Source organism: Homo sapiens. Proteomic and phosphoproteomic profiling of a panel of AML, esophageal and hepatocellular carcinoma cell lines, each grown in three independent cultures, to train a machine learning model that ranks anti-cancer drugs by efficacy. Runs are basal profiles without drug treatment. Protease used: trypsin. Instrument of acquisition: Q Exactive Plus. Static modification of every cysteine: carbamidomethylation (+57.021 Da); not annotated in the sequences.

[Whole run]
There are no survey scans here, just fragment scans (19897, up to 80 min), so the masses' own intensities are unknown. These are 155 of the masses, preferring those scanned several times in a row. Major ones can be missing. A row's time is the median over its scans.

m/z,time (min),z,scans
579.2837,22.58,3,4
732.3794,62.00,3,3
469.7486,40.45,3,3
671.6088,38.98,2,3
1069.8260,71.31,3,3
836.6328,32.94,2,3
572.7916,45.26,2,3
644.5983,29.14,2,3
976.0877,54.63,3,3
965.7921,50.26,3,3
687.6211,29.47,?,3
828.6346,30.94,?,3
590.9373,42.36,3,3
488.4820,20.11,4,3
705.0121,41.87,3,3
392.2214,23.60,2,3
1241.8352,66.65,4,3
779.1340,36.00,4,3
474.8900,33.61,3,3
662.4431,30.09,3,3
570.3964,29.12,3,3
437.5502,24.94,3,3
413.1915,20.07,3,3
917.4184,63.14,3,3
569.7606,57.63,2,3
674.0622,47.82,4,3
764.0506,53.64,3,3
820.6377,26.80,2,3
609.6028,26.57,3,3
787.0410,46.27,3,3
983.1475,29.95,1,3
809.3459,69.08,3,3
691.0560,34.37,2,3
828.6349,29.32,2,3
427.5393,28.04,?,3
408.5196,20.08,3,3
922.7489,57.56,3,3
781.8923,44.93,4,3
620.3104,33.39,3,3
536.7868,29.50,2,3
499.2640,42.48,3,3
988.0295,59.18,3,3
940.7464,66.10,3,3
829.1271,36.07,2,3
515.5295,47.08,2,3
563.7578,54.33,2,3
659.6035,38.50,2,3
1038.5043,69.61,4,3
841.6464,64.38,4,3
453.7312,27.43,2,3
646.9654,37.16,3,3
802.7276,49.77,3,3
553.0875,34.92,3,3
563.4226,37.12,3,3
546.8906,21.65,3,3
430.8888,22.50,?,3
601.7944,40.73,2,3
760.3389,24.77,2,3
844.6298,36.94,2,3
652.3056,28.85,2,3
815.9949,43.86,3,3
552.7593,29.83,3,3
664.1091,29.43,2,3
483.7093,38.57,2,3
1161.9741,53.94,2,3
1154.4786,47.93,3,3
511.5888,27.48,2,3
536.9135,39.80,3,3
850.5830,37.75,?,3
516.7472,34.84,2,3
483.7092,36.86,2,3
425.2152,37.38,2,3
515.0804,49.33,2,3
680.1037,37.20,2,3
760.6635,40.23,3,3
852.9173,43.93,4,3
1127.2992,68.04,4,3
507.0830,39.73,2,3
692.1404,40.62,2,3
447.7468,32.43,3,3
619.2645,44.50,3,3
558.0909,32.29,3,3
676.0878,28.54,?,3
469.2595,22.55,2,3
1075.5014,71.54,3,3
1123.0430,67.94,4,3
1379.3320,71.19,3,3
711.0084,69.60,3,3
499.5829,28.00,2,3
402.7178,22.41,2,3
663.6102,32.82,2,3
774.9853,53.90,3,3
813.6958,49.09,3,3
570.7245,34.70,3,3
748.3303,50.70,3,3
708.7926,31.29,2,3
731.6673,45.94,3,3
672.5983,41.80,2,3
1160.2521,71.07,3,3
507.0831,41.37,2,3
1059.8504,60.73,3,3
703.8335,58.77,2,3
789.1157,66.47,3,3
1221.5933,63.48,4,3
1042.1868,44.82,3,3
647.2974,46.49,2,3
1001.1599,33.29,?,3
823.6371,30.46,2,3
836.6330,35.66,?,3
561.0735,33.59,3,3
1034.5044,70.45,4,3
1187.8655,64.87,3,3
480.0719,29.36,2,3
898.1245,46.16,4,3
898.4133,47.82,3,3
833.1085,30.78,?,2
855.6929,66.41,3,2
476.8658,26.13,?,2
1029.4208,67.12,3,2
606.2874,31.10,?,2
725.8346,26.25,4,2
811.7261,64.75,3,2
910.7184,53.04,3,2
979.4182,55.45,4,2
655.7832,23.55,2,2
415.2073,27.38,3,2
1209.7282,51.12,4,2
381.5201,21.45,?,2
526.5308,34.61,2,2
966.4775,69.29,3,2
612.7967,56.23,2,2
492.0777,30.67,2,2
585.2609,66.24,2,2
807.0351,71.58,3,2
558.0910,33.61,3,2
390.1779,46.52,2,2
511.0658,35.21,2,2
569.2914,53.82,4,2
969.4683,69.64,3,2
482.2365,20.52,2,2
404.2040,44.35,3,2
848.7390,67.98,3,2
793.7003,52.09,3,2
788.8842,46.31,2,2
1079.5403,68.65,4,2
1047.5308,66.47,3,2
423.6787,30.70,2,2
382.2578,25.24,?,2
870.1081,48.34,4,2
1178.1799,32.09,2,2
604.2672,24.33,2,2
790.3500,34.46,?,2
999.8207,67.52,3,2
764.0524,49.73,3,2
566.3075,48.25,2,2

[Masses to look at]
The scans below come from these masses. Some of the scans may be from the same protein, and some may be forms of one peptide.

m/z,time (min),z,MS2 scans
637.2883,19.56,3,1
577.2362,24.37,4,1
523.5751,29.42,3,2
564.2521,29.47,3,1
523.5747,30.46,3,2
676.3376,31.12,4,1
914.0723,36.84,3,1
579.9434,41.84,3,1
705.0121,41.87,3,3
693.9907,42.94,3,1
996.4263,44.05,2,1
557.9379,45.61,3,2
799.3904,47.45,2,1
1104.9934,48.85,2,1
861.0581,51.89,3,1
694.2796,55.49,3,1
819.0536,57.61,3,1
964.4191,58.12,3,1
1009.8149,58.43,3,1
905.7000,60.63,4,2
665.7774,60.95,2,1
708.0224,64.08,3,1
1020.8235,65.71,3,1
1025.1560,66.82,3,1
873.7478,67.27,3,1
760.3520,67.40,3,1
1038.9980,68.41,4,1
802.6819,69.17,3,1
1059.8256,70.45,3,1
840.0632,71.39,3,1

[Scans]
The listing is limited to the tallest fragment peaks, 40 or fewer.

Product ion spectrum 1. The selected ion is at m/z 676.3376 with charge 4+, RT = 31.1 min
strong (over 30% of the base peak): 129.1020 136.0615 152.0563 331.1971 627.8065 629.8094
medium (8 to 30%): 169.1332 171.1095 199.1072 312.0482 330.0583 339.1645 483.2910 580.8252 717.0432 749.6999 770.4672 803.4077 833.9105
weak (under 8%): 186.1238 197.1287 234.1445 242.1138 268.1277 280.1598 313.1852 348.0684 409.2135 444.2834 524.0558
Possible sequences:
1. VPTSAPSLGKPNKS[Phospho]PHSS[Phospho]PTKLPSK [50%]
2. VPTSAPSLGKPNKS[Phospho]PHS[Phospho]SPTKLPSK [10%]
3. VPTSAPS[Phospho]LGKPNKSPHSS[Phospho]PTKLPSK [5%]
4. VPTS[Phospho]APSLGKPNKSPHSS[Phospho]PTKLPSK [5%]
5. something unlisted [30%]
Positional isomers that this scan does not fully resolve.
Fragment ions (first sequence):
y2 +SK 234.1445
y3 +P 331.1971
y4 +L 444.2834
y7 +PTK 770.4672
y11^2+ 629.8094
y20^3+ 749.6999
b2 +VP 197.1287
y1-H2O 129.1020
y3-H2O 313.1852
y11-H3PO4^2+ 580.8252
y15-H3PO4^2+ 833.9105
a2 169.1332
int(PSLGK) 483.2910

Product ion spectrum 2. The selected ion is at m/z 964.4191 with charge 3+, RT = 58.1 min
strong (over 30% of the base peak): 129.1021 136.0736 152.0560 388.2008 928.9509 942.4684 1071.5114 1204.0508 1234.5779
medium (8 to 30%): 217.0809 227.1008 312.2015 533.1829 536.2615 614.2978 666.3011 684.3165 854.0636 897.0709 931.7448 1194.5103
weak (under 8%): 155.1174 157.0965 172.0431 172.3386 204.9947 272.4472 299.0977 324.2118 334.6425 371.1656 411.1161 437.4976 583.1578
Possible sequences:
1. KMGAPESGLAEYLFDKHTLGDS[Phospho]DNES [30%]
2. KMGAPESGLAEYLFDKHT[Phospho]LGDSDNES [15%]
3. KMGAPESGLAEYLFDKHTLGDSDNES[Phospho] [10%]
4. something unlisted [45%]
Positional isomers that this scan does not fully resolve.
Fragment ions (first sequence):
b4 388.2008
b6 +PE 614.2978
b10 942.4684
b11 +E 1071.5114
b11^2+ 536.2615
b12 +Y 1234.5779
y2-H2O 217.0809
y5-H3PO4 533.1829
b8-NH3^2+ 371.1656
b17-H2O^2+ 928.9509
int(PE) 227.1008
Imm-Y 136.0736

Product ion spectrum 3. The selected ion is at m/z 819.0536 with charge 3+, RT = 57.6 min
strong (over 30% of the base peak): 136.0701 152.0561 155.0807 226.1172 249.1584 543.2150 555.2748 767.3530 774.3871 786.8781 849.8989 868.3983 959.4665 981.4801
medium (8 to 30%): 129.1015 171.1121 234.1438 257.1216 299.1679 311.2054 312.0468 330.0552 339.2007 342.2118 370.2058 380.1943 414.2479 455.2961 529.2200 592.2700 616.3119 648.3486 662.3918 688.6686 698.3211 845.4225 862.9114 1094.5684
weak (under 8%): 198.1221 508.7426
Possible sequences:
1. YLPGAITS[Phospho]PDEHILTPDSSFSK [70%]
2. YLPGAIT[Phospho]SPDEHILTPDSSFSK [20%]
Positional isomers that this scan does not fully resolve.
Fragment ions (first sequence):
y2 +SK 234.1438
y5 +SSF 555.2748
y7 +PD 767.3530
y8 +T 868.3983
y9 +L 981.4801
y10 +I 1094.5684
y11^2+ +H 616.3119
y14^2+ +PDE 786.8781
y1-H2O 129.1015
a2 249.1584
int(PG) 155.0807
int(PGA) 226.1172
int(LPGA) 339.2007
int(PDEHI) 592.2700

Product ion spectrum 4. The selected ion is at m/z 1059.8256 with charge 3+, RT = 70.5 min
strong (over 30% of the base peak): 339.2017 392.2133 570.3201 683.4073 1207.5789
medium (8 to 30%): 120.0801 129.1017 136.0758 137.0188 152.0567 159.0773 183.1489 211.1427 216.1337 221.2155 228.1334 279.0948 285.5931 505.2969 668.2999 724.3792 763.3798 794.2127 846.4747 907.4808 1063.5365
Possible sequences:
1. SKS[Phospho]ATLLYDQPLQVFTGSSS[Phospho]SSDLISGTK [20%]
2. SKS[Phospho]ATLLYDQPLQVFTGSS[Phospho]SSSDLISGTK [20%]
3. SKS[Phospho]ATLLYDQPLQVFTGS[Phospho]SSSSDLISGTK [15%]
4. SKS[Phospho]ATLLYDQPLQVFTGSSSSS[Phospho]DLISGTK [5%]
5. something unlisted [40%]
Positional isomers that this scan does not fully resolve.
Fragment ions (first sequence):
y4 392.2133
y5 +I 505.2969
b2 +SK 216.1337
b6 668.2999
y1-H2O 129.1017
y13-H3PO4 1207.5789
b6-H3PO4 570.3201
b7-H3PO4 683.4073
b8-H3PO4 846.4747
int(TG) 159.0773
int(PL-CO) 183.1489
int(PL) 211.1427
int(QV) 228.1334
int(YD) 279.0948
int(QPL) 339.2017
Imm-F 120.0801
Imm-Y 136.0758

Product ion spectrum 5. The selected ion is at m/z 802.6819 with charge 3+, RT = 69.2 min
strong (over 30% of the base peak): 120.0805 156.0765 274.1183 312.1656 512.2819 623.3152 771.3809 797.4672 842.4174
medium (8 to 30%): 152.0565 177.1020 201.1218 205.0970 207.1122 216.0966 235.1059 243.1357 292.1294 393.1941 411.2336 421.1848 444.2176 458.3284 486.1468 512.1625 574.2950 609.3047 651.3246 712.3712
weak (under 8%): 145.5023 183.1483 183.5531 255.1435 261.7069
Possible sequences:
1. GFSFVAITSDDES[Phospho]QAMQTVGVH [35%]
2. GFSFVAITS[Phospho]DDESQAMQTVGVH [35%]
3. GFSFVAIT[Phospho]SDDESQAMQTVGVH [25%]
Positional isomers that this scan does not fully resolve.
Fragment ions (first sequence):
y1 +H 156.0765
y2 +V 255.1435
y3 +G 312.1656
y4 +V 411.2336
y5 +T 512.2819
y7 +MQ 771.3809
y8 +A 842.4174
b2 +GF 205.0970
b3 +S 292.1294
b6 +FVA 609.3047
y6-NH3 623.3152
b3-H2O 274.1183
b4-H2O 421.1848
a2 177.1020
int(TV) 201.1218
int(FS-CO) 207.1122
int(FS) 235.1059
Imm-F 120.0805

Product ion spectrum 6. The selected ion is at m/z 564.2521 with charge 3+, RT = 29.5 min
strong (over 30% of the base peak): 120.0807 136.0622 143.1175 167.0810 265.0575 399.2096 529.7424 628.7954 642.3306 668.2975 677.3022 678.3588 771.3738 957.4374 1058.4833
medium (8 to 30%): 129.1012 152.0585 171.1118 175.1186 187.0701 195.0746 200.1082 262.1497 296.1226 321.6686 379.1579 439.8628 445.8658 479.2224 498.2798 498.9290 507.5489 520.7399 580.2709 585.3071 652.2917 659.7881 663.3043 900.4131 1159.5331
Possible sequences:
1. AVPS[Phospho]PTTGEEGSVHSR [99%]
Fragment ions:
y1 +R 175.1186
y2 +S 262.1497
y3 +H 399.2096
y3^2+ 200.1082
y4 +V 498.2798
y5 +S 585.3071
y6 +G 642.3306
y6^2+ 321.6686
y7 +E 771.3738
y8 +E 900.4131
y9 +G 957.4374
y9^2+ 479.2224
y10 +T 1058.4833
y10^2+ 529.7424
y11 +T 1159.5331
y11^2+ 580.2709
y12^2+ +P 628.7954
y14^3+ +PS[Phospho] 507.5489
b2 +AV 171.1118
y10-H2O^2+ 520.7399
y13-H3PO4^2+ 663.3043
a2 143.1175
int(GE) 187.0701
int(PS[Phospho]) 265.0575

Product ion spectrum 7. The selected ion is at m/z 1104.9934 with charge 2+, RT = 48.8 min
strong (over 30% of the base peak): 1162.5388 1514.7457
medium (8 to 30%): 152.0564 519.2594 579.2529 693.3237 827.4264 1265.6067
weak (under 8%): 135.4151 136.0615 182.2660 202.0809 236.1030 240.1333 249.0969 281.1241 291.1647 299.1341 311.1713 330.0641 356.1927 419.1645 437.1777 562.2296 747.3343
Possible sequences:
1. AASS[Phospho]PSNPAALPVASDSSPMGSK [75%]
2. AAS[Phospho]SPSNPAALPVASDSSPMGSK [15%]
Positional isomers that this scan does not fully resolve.
Fragment ions (first sequence):
y3 +GSK 291.1647
y5 +PM 519.2594
y7 +SS 693.3237
y12 1162.5388
y16 1514.7457
b4-H3PO4 299.1341
int(SN) 202.0809
int(PAA) 240.1333

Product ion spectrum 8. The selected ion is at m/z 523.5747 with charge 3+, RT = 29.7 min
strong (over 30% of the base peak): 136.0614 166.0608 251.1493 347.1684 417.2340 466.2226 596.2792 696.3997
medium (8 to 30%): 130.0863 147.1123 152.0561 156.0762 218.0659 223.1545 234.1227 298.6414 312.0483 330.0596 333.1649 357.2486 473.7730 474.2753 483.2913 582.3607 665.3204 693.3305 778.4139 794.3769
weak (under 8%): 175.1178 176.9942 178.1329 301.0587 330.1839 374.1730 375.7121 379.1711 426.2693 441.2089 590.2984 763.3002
Possible sequences:
1. TPKDS[Phospho]PGIPPSANAH [50%]
2. T[Phospho]PKDSPGIPPSANAH [30%]
3. something unlisted [20%]
Positional isomers that this scan does not fully resolve.
Fragment ions (first sequence):
y1 +H 156.0762
y6 596.2792
y6^2+ 298.6414
y7 +P 693.3305
y7^2+ 347.1684
b7 763.3002
b7-H3PO4 665.3204
b7-H3PO4^2+ 333.1649
b8-H3PO4 778.4139
int(PSANA) 441.2089

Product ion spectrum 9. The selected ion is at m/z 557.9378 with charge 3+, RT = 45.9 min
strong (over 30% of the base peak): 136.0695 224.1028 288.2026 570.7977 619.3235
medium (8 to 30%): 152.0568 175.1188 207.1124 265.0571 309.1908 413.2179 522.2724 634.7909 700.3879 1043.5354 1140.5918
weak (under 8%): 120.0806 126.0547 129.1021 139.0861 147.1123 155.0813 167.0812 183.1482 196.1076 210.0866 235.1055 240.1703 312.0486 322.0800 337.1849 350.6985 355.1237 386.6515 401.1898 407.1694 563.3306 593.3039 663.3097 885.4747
Possible sequences:
1. S[Phospho]PGIPPSANAHQLFR [98%]
Fragment ions:
y1 +R 175.1188
y4 +QLF 563.3306
y5 +H 700.3879
y5^2+ 350.6985
y7 +NA 885.4747
y9 +SA 1043.5354
y9^2+ 522.2724
y10 +P 1140.5918
y10^2+ 570.7977
y11^2+ +P 619.3235
b2 +S[Phospho]P 265.0571
b3 +G 322.0800
b2-H3PO4 167.0812
b3-H3PO4 224.1028
b4-H3PO4 337.1849
int(PG) 155.0813
Imm-F 120.0806

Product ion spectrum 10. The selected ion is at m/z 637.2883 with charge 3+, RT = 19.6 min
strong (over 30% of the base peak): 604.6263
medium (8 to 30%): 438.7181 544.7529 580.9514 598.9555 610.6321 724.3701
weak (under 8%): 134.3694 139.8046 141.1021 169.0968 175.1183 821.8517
Possible sequences:
1. APVSGSRS[Phospho]PDREASGSGGR [75%]
2. APVSGS[Phospho]RSPDREASGSGGR [5%]
3. APVS[Phospho]GSRSPDREASGSGGR [5%]
Positional isomers that this scan does not fully resolve.
Fragment ions (first sequence):
y1 +R 175.1183
y9^2+ 438.7181
y11^2+ +PD 544.7529
y16^2+ 821.8517
b2 +AP 169.0968
b8-H3PO4 724.3701
a2 141.1021
prec-H3PO4^3+ 604.6263

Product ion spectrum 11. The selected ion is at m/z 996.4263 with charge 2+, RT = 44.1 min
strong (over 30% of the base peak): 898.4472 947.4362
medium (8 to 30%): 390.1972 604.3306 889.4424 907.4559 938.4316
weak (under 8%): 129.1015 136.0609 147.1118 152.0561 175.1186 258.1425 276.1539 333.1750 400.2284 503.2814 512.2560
Possible sequences:
1. AS[Phospho]QSRPNSS[Phospho]ALETLGGEK [20%]
2. ASQS[Phospho]RPNSS[Phospho]ALETLGGEK [20%]
3. AS[Phospho]QSRPNS[Phospho]SALETLGGEK [20%]
4. ASQS[Phospho]RPNS[Phospho]SALETLGGEK [15%]
5. something unlisted [25%]
Positional isomers that this scan does not fully resolve.
Fragment ions (first sequence):
y1 +K 147.1118
y2 +E 276.1539
y3 +G 333.1750
y4 +G 390.1972
y5 +L 503.2814
y6 +T 604.3306
y1-H2O 129.1015
y2-H2O 258.1425
b5-H3PO4 512.2560
prec-H3PO4^2+ 947.4362

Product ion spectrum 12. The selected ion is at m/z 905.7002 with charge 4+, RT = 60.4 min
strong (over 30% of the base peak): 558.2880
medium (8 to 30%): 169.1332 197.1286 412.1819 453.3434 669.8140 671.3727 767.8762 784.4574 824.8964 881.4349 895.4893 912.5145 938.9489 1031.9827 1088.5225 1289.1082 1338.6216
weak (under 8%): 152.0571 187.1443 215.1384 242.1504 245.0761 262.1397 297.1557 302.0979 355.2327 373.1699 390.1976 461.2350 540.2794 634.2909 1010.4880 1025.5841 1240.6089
Possible sequences:
1. VPPPRS[Phospho]PQAQEAPVNIDEGLTGCTIQLLPAQDK [99%]
Fragment ions:
y2 +DK 262.1397
y3 +Q 390.1976
y4 +A 461.2350
y5 +P 558.2880
y6 +L 671.3727
y7 +L 784.4574
y8 +Q 912.5145
b2 +VP 197.1286
b9 1010.4880
b11^2+ +QE 634.2909
b12 +A 1338.6216
b12^2+ 669.8140
b14^2+ +PV 767.8762
b15^2+ +N 824.8964
b16^2+ +I 881.4349
b17^2+ +D 938.9489
b19^2+ +EG 1031.9827
b20^2+ +L 1088.5225
y3-NH3 373.1699
y5-H2O 540.2794
y8-NH3 895.4893
a2 169.1332
int(LT-CO) 187.1443
int(LT) 215.1384
int(IQ) 242.1504
int(DE) 245.0761
int(PQA) 297.1557
int(DEG) 302.0979
int(IQL) 355.2327
int(PAQD) 412.1819

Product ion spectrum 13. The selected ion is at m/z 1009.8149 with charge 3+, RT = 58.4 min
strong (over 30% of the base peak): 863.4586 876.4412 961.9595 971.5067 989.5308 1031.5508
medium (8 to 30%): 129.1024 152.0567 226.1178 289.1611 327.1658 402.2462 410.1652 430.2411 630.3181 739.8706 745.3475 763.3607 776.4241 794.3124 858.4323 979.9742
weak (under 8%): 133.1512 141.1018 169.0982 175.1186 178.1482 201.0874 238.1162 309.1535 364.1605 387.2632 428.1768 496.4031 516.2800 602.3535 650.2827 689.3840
Possible sequences:
1. SFGDKDLILPN[Deamidated]GGT[Phospho]PAGTSSPASSSSLLNR [85%]
2. something unlisted [15%]
Fragment ions:
y1 +R 175.1186
y2 +N 289.1611
y3 +L 402.2462
y5 +SL 602.3535
y6 +S 689.3840
y7 +S 776.4241
y8 +S 863.4586
y10 +PA 1031.5508
y10^2+ 516.2800
b6 650.2827
b7 +L 763.3607
b8 +I 876.4412
b9 +L 989.5308
b7-H2O 745.3475
b8-H2O 858.4323
b9-H2O 971.5067
int(PA-CO) 141.1018
int(PA) 169.0982
int(PAG) 226.1178
int(PAGT) 327.1658

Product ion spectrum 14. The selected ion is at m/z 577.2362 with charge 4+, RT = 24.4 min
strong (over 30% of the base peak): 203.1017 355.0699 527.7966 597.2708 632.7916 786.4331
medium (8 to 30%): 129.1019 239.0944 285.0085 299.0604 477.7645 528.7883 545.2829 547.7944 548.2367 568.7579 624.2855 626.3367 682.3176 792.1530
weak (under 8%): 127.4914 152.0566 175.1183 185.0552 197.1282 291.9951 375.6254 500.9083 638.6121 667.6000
Possible sequences:
1. DS[Phospho]STM[Oxidation]SHTVAGGGSGDHSHQVR [50%]
2. DSSTM[Oxidation]S[Phospho]HTVAGGGSGDHSHQVR [15%]
3. DSS[Phospho]TM[Oxidation]SHTVAGGGSGDHSHQVR [15%]
4. DSST[Phospho]M[Oxidation]SHTVAGGGSGDHSHQVR [10%]
5. something unlisted [10%]
Positional isomers that this scan does not fully resolve.
Fragment ions (first sequence):
y1 +R 175.1183
y5 626.3367
y11^2+ 568.7579
y12^2+ +G 597.2708
y13^2+ +A 632.7916
y14^2+ +V 682.3176
y13-NH3^2+ 624.2855
b2-H3PO4 185.0552

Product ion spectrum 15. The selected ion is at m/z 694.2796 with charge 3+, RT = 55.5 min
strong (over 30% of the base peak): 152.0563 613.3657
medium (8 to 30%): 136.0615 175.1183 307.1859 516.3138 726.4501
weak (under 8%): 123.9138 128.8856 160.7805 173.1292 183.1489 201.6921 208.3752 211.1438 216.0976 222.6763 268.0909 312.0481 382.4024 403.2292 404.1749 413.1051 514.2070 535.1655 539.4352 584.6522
Possible sequences:
1. SQS[Phospho]SHS[Phospho]YDDSTLPLIDR [15%]
2. SQS[Phospho]S[Phospho]HSYDDSTLPLIDR [10%]
3. SQSS[Phospho]HS[Phospho]YDDSTLPLIDR [10%]
4. SQS[Phospho]SHSY[Phospho]DDSTLPLIDR [10%]
5. something unlisted [55%]
Positional isomers that this scan does not fully resolve.
Fragment ions (first sequence):
y1 +R 175.1183
y3 +ID 403.2292
y4 +L 516.3138
y5 +P 613.3657
y5^2+ 307.1859
y6 +L 726.4501
b2 +SQ 216.0976
b9-H3PO4^2+ 535.1655
int(LP-CO) 183.1489
int(LP) 211.1438

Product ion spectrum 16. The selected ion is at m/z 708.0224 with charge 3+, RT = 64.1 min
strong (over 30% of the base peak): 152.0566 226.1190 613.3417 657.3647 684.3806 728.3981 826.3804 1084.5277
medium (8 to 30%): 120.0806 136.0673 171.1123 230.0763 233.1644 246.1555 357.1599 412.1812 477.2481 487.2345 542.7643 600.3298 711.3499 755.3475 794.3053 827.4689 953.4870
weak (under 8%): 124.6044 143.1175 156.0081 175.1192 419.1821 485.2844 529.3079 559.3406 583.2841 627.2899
Possible sequences:
1. VAMANIQPQMLVAGATS[Phospho]IAR [50%]
2. VAMANIQPQMLVAGAT[Phospho]SIAR [45%]
Positional isomers that this scan does not fully resolve.
Fragment ions (first sequence):
y1 +R 175.1192
y2 +A 246.1555
y5 +TS[Phospho]I 627.2899
y7 +GA 755.3475
y8 +A 826.3804
b2 +VA 171.1123
b5 +MAN 487.2345
b9 953.4870
b10 +M 1084.5277
y5-H3PO4 529.3079
y7-H3PO4 657.3647
y8-H3PO4 728.3981
y9-H3PO4 827.4689
y12-H3PO4^2+ 600.3298
b6-NH3 583.2841
b7-NH3 711.3499
a2 143.1175
int(QP) 226.1190
int(PQM) 357.1599

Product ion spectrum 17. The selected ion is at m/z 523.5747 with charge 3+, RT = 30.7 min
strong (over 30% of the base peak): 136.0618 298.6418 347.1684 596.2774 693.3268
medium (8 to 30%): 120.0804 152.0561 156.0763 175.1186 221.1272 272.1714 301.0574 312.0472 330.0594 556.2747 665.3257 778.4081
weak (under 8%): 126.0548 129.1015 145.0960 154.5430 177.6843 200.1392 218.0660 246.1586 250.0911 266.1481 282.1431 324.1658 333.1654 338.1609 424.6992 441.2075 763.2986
Possible sequences:
1. TPKDS[Phospho]PGIPPSANAH [65%]
2. T[Phospho]PKDSPGIPPSANAH [25%]
Positional isomers that this scan does not fully resolve.
Fragment ions (first sequence):
y1 +H 156.0763
y6 596.2774
y6^2+ 298.6418
y7 +P 693.3268
y7^2+ 347.1684
b7 763.2986
y7-H2O^2+ 338.1609
b7-H3PO4 665.3257
b7-H3PO4^2+ 333.1654
b8-H3PO4 778.4081
int(PPS) 282.1431
int(PSANA) 441.2075

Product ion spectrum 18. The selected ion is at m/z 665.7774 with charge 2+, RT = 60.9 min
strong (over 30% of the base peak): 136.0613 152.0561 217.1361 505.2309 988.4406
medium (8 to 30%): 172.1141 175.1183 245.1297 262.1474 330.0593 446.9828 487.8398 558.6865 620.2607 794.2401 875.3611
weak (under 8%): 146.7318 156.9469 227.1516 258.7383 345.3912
Possible sequences:
1. MLLS[Phospho]WDGGESR [99%]
Fragment ions:
y1 +R 175.1183
y2 +S 262.1474
y5 +GGE 505.2309
y6 +D 620.2607
b2 +ML 245.1297
y8-H3PO4 875.3611
y9-H3PO4 988.4406
a2 217.1361

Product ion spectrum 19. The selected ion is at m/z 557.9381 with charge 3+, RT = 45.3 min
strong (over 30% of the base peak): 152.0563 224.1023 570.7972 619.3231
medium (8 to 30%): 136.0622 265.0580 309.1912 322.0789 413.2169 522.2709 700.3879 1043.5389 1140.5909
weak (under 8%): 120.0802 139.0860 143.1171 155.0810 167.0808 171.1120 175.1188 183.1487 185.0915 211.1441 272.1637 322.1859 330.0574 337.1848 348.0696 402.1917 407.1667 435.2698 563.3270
The same precursor as scan 9. Shared peaks include that scan's y1, y4, y5, y9, y9^2+, y10, y10^2+ and y11^2+.
Possible sequences:
1. S[Phospho]PGIPPSANAHQLFR [99%]
Fragment ions:
y1 +R 175.1188
y2 +F 322.1859
y3 +L 435.2698
y4 +Q 563.3270
y5 +H 700.3879
y9 1043.5389
y9^2+ 522.2709
y10 +P 1140.5909
y10^2+ 570.7972
y11^2+ +P 619.3231
b2 +S[Phospho]P 265.0580
b3 +G 322.0789
b2-H3PO4 167.0808
b3-H3PO4 224.1023
b4-H3PO4 337.1848
int(GI-CO) 143.1171
int(PG) 155.0810
int(GI) 171.1120
int(IP-CO) 183.1487
int(PS) 185.0915
int(IP) 211.1441
Imm-F 120.0802

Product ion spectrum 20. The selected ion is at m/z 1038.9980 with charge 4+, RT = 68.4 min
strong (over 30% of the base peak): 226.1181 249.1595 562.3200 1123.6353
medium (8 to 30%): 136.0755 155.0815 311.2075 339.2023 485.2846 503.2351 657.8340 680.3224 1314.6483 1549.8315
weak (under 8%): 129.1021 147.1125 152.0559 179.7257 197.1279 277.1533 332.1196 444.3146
Possible sequences: no confident match

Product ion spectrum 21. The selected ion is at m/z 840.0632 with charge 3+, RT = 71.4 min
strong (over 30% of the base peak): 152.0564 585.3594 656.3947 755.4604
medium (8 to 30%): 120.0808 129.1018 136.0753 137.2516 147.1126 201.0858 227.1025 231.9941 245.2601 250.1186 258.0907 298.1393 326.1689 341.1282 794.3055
Possible sequences:
1. AENGLLMT[Phospho]PCYTANFVAPEVLK [30%]
2. AENGLLMTPCYT[Phospho]ANFVAPEVLK [25%]
3. AENGLLMTPCY[Phospho]TANFVAPEVLK [5%]
4. something unlisted [40%]
Positional isomers that this scan does not fully resolve.
Fragment ions (first sequence):
y1 +K 147.1126
y5 585.3594
y6 +A 656.3947
y7 +V 755.4604
b2 +AE 201.0858
y1-H2O 129.1018
int(PE) 227.1025
int(PC) 258.0907
int(APE) 298.1393
int(PEV) 326.1689
Imm-F 120.0808
Imm-Y 136.0753

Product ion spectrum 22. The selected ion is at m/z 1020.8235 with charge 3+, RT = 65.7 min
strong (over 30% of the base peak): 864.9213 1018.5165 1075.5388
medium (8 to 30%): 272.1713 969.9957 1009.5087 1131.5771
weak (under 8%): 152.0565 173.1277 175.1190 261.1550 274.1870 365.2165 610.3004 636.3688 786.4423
Possible sequences:
1. GELS[Phospho]PSFLNPPLPPSIDDRDLSTEEVR [75%]
2. GELSPS[Phospho]FLNPPLPPSIDDRDLSTEEVR [15%]
Positional isomers that this scan does not fully resolve.
Fragment ions (first sequence):
y1 +R 175.1190
y2 +V 274.1870
y10^2+ 610.3004
y15^2+ 864.9213
y17^2+ +PL 969.9957
y18^2+ +P 1018.5165
y19^2+ +N 1075.5388
y18-H2O^2+ 1009.5087

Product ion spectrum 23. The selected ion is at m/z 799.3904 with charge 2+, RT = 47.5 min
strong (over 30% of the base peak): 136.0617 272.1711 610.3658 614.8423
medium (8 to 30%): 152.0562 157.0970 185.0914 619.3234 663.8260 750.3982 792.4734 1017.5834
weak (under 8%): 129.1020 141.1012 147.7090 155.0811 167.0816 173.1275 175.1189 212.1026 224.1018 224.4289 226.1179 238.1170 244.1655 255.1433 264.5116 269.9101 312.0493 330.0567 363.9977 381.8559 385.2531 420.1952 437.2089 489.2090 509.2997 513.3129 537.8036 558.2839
Possible sequences:
1. SPSPGGPQLS[Phospho]PQLPR [99%]
Fragment ions:
y1 +R 175.1189
y2 +P 272.1711
y3 +L 385.2531
y4 +Q 513.3129
y5 +P 610.3658
y9^2+ 558.2839
y12^2+ +PGG 663.8260
b2 +SP 185.0914
y2-NH3 255.1433
y7-H3PO4 792.4734
y7-NH3^2+ 437.2089
y9-H3PO4 1017.5834
y9-H3PO4^2+ 509.2997
y10-H3PO4^2+ 537.8036
y12-H3PO4^2+ 614.8423
b2-H2O 167.0816
a2 157.0970
prec-H3PO4^2+ 750.3982
int(PG) 155.0811
int(PGG) 212.1026
int(PQ) 226.1179

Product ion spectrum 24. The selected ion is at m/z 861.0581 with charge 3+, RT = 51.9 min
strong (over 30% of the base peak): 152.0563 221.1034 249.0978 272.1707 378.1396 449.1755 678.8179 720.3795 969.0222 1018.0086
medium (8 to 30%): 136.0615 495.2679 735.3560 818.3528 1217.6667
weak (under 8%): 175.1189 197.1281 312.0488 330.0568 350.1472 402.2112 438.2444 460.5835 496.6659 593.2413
Possible sequences:
1. [Gln->pyro-Glu]-QHEAPSNRPLNELLT[Phospho]PQGPS[Phospho]PR [90%]
Fragment ions:
y1 +R 175.1189
y2 +P 272.1707
y5 +GPS[Phospho] 593.2413
y7 +PQ 818.3528
b2 +[Gln->pyro-Glu]-QH 249.0978
b3 +E 378.1396
b4 +A 449.1755
b12^2+ 678.8179
b13^2+ +L 735.3560
y4-H3PO4 438.2444
y5-H3PO4 495.2679
y7-H3PO4 720.3795
y18-H3PO4^2+ 1018.0086
a2 221.1034
a3 350.1472

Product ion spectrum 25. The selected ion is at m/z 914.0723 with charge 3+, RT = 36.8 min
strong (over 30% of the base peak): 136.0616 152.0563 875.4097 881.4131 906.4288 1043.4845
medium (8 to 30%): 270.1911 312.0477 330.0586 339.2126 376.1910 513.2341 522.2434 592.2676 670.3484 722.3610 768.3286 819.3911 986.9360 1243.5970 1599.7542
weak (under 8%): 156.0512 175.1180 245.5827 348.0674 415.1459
Possible sequences:
1. RLS[Phospho]TTEPSDDDTVSLHSQVSESNR [70%]
2. RLST[Phospho]TEPSDDDTVSLHSQVSESNR [15%]
3. RLSTT[Phospho]EPSDDDTVSLHSQVSESNR [5%]
Positional isomers that this scan does not fully resolve.
Fragment ions (first sequence):
y1 +R 175.1180
y3 +SN 376.1910
y5 +SE 592.2676
y7 +QV 819.3911
y8 +S 906.4288
y9 +H 1043.4845
y9^2+ 522.2434
y11 +SL 1243.5970
y13^2+ +TV 722.3610
y18^2+ 986.9360
b2 +RL 270.1911
b6 768.3286
y9-H2O^2+ 513.2341
b3-H3PO4 339.2126
b6-H3PO4 670.3484
b15-H3PO4 1599.7542
prec-H3PO4^3+ 881.4131
int(PSDD) 415.1459

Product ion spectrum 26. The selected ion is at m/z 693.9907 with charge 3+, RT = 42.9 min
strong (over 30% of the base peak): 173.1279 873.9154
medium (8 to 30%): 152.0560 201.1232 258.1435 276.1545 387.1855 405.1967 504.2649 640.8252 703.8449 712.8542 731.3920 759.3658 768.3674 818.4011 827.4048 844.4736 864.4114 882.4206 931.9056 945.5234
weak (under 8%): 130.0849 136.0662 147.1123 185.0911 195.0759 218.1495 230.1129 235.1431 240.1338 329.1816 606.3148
Possible sequences:
1. SLQTQGSS[Phospho]HETLNIVEEK [80%]
2. SLQTQGS[Phospho]SHETLNIVEEK [20%]
Positional isomers that this scan does not fully resolve.
Fragment ions (first sequence):
y1 +K 147.1123
y2 +E 276.1545
y3 +E 405.1967
y4 +V 504.2649
y6 +NI 731.3920
y7 +L 844.4736
y8 +T 945.5234
y10^2+ +HE 606.3148
b2 +SL 201.1232
b3 +Q 329.1816
y1-NH3 130.0849
y2-H2O 258.1435
y3-H2O 387.1855
y11-H3PO4^2+ 640.8252
y13-H3PO4^2+ 712.8542
y15-H3PO4^2+ 827.4048
y16-NH3^2+ 931.9056
a2 173.1279
int(QT) 230.1129

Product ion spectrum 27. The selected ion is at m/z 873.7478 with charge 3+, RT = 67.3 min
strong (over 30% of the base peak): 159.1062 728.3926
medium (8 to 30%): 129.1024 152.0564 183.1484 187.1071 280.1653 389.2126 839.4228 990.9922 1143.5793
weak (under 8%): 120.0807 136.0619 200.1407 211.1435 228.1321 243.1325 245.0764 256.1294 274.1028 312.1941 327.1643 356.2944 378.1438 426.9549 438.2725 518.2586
Possible sequences:
1. SVSADEVNSPLS[Phospho]PLTWQPLENQK [30%]
2. SVSADEVNS[Phospho]PLSPLTWQPLENQK [20%]
3. SVS[Phospho]ADEVNSPLSPLTWQPLENQK [5%]
4. something unlisted [45%]
Positional isomers that this scan does not fully resolve.
Fragment ions (first sequence):
y3 +NQK 389.2126
y4 +E 518.2586
y6 +PL 728.3926
y9 +TWQ 1143.5793
b2 +SV 187.1071
y1-H2O 129.1024
y7-NH3 839.4228
b3-H2O 256.1294
b4-H2O 327.1643
int(PL-CO) 183.1484
int(PL) 211.1435
int(LE) 243.1325
int(DE) 245.0764
int(SAD) 274.1028
int(PLT) 312.1941
int(PLS[Phospho]) 378.1438

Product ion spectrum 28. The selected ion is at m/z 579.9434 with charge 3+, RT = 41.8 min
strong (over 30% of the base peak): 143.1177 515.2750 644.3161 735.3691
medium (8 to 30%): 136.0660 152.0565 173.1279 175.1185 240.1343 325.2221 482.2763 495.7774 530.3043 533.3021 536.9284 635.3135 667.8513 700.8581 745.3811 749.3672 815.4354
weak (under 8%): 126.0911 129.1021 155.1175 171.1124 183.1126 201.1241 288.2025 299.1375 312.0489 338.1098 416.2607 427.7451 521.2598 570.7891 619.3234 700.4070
Possible sequences:
1. GIS[Phospho]LEEGARPDVSATR [90%]
Fragment ions:
y1 +R 175.1185
y5 533.3021
y7 +PD 745.3811
y10^2+ +GAR 515.2750
y12^2+ +EE 644.3161
y13^2+ +L 700.8581
b2 +GI 171.1124
b3 +S[Phospho] 338.1098
y11-H2O^2+ 570.7891
y12-H2O^2+ 635.3135
y14-H3PO4^2+ 735.3691
b3-H3PO4 240.1343
a2 143.1177

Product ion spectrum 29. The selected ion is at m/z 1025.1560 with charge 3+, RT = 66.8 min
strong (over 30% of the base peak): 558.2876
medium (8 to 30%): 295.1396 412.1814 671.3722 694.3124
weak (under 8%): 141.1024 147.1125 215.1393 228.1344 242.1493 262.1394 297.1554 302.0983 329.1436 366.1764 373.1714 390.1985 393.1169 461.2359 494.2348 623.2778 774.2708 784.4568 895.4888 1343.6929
Relative to scan 12, the neutral mass is about 546.33 Da lighter. Shared peaks include scan 12's y2, y3, y4, y5, y6 and y7.
Possible sequences:
1. S[Phospho]PQAQEAPVNIDEGLTGCTIQLLPAQDK [90%]
Fragment ions:
y1 +K 147.1125
y2 +D 262.1394
y3 +Q 390.1985
y4 +A 461.2359
y5 +P 558.2876
y6 +L 671.3722
y7 +L 784.4568
y12 1343.6929
b3 +S[Phospho]PQ 393.1169
y3-NH3 373.1714
y8-NH3 895.4888
b3-H3PO4 295.1396
b4-H3PO4 366.1764
b5-H3PO4 494.2348
b6-H3PO4 623.2778
b7-H3PO4 694.3124
int(LT) 215.1393
int(NI) 228.1344
int(IQ) 242.1493
int(PQA) 297.1554
int(DEG) 302.0983
int(AQE) 329.1436
int(PAQD) 412.1814

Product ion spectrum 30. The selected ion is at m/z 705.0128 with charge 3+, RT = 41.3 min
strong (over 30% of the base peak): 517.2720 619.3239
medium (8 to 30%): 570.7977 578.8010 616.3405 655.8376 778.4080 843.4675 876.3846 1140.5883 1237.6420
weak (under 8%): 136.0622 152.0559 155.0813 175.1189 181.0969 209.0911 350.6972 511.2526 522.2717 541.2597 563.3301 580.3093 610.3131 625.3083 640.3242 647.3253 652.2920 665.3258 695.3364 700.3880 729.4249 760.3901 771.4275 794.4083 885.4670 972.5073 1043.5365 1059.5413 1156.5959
Relative to scan 19, this peptide measures about 441.22 Da heavier. Recurring here: scan 19's y1, y4, y5, y9, y9^2+, y10, y10^2+ and y11^2+.
Possible sequences:
1. T[Phospho]PKDSPGIPPSANAHQLFR [70%]
2. TPKDS[Phospho]PGIPPSANAHQLFR [30%]
Positional isomers that this scan does not fully resolve.
Fragment ions (first sequence):
y1 +R 175.1189
y4 +QLF 563.3301
y5 +H 700.3880
y5^2+ 350.6972
y6 +A 771.4275
y7 +N 885.4670
y9 +SA 1043.5365
y9^2+ 522.2717
y10 +P 1140.5883
y10^2+ 570.7977
y11 +P 1237.6420
y11^2+ 619.3239
b8 876.3846
y11-H2O^2+ 610.3131
b2-H3PO4 181.0969
b5-H3PO4 511.2526
b7-H3PO4 665.3258
b8-H3PO4 778.4080
b10-H3PO4 972.5073
b11-H3PO4 1059.5413
int(PG) 155.0813

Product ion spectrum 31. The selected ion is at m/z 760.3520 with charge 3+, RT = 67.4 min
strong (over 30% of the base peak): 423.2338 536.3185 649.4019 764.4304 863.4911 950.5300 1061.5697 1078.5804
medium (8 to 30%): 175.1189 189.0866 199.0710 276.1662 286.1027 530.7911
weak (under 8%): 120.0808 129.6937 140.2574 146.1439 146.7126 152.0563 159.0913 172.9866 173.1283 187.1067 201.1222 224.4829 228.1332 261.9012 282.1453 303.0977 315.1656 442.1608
Possible sequences:
1. DTSSS[Phospho]PTTGSTVQSVDLIFTR [40%]
2. DTSSSPTTGS[Phospho]TVQSVDLIFTR [10%]
3. DT[Phospho]SSSPTTGSTVQSVDLIFTR [10%]
4. DTSS[Phospho]SPTTGSTVQSVDLIFTR [10%]
5. something unlisted [30%]
Positional isomers that this scan does not fully resolve.
Fragment ions (first sequence):
y1 +R 175.1189
y2 +T 276.1662
y3 +F 423.2338
y4 +I 536.3185
y5 +L 649.4019
y6 +D 764.4304
y7 +V 863.4911
y8 +S 950.5300
y9 +Q 1078.5804
y9-NH3 1061.5697
y9-H2O^2+ 530.7911
b2-H2O 199.0710
b3-H2O 286.1027
a2 189.0866
int(TV-CO) 173.1283
int(SV) 187.1067
int(TV) 201.1222
int(VQ) 228.1332
int(VQS) 315.1656
Imm-F 120.0808

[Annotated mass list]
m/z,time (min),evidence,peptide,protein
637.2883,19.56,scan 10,APVSGSRS[Phospho]PDREASGSGGR (site uncertain),NKAP
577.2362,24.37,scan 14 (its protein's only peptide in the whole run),DS[Phospho]STM[Oxidation]SHTVAGGGSGDHSHQVR (site uncertain),PRKCI (rests on one peptide)
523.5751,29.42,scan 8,TPKDS[Phospho]PGIPPSANAH (site uncertain),RPS6KA3
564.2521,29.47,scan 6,AVPS[Phospho]PTTGEEGSVHSR,NHSL1
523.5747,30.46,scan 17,TPKDS[Phospho]PGIPPSANAH (site uncertain),RPS6KA3
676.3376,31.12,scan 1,VPTSAPSLGKPNKS[Phospho]PHSS[Phospho]PTKLPSK (uncertain),"NCKAP5L, if the peptide is right"
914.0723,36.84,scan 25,RLS[Phospho]TTEPSDDDTVSLHSQVSESNR (site uncertain),LRCH2
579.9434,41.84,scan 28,GIS[Phospho]LEEGARPDVSATR,XIRP1
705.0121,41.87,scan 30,T[Phospho]PKDSPGIPPSANAHQLFR (site uncertain),RPS6KA3
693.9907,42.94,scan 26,SLQTQGSS[Phospho]HETLNIVEEK (site uncertain),EPB41L2
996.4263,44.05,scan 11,AS[Phospho]QSRPNSS[Phospho]ALETLGGEK (only a guess),"STK10, if the peptide is right"
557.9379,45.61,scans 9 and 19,S[Phospho]PGIPPSANAHQLFR,RPS6KA3
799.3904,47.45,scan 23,SPSPGGPQLS[Phospho]PQLPR,NCKAP5L
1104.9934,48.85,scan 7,AASS[Phospho]PSNPAALPVASDSSPMGSK (site uncertain),RAI1
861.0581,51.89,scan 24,[Gln->pyro-Glu]-QHEAPSNRPLNELLT[Phospho]PQGPS[Phospho]PR,ARAF
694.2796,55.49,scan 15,SQS[Phospho]SHS[Phospho]YDDSTLPLIDR (only a guess),"CTNND1, if the peptide is right"
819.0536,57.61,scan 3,YLPGAITS[Phospho]PDEHILTPDSSFSK (site uncertain),MAP1A
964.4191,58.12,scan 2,KMGAPESGLAEYLFDKHTLGDS[Phospho]DNES (only a guess),"FTH1, if the peptide is right"
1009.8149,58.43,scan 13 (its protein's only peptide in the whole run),SFGDKDLILPN[Deamidated]GGT[Phospho]PAGTSSPASSSSLLNR,SNX30 (rests on one peptide)
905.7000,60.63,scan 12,VPPPRS[Phospho]PQAQEAPVNIDEGLTGCTIQLLPAQDK,MAP1A
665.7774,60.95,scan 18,MLLS[Phospho]WDGGESR,FAM91A1
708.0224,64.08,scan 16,VAMANIQPQMLVAGATS[Phospho]IAR (site uncertain),VCL
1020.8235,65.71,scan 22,GELS[Phospho]PSFLNPPLPPSIDDRDLSTEEVR (site uncertain),MAP1A
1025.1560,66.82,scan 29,S[Phospho]PQAQEAPVNIDEGLTGCTIQLLPAQDK,MAP1A
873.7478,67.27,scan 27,SVSADEVNSPLS[Phospho]PLTWQPLENQK (only a guess),"LRCH2, if the peptide is right"
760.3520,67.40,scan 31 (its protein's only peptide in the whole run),DTSSS[Phospho]PTTGSTVQSVDLIFTR (only a guess),"RWDD2B, if the peptide is right (rests on one peptide)"
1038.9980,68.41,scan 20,unknown,-
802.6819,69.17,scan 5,GFSFVAITSDDES[Phospho]QAMQTVGVH (site uncertain),RPS6KA3
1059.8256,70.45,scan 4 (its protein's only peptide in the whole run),SKS[Phospho]ATLLYDQPLQVFTGSSS[Phospho]SSDLISGTK (only a guess),"ERBIN, if the peptide is right (rests on one peptide)"
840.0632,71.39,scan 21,AENGLLMT[Phospho]PCYTANFVAPEVLK (only a guess),"RPS6KA3 (or a close relative), if the peptide is right"

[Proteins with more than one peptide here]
- Scans 3, 12, 22 and 29: 4 peptides of Microtubule-associated protein 1A (MAP1A, P78559). These scans cover residues 1064-1096, 1304-1325 and 2446-2472 of its 2803 residues.
- Scans 5, 8, 9, 17, 19 and 30: 4 peptides of Ribosomal protein S6 kinase alpha-3 (RPS6KA3, P51812). These scans cover residues 365-405 of its 740 residues. Scan 21 may belong here too.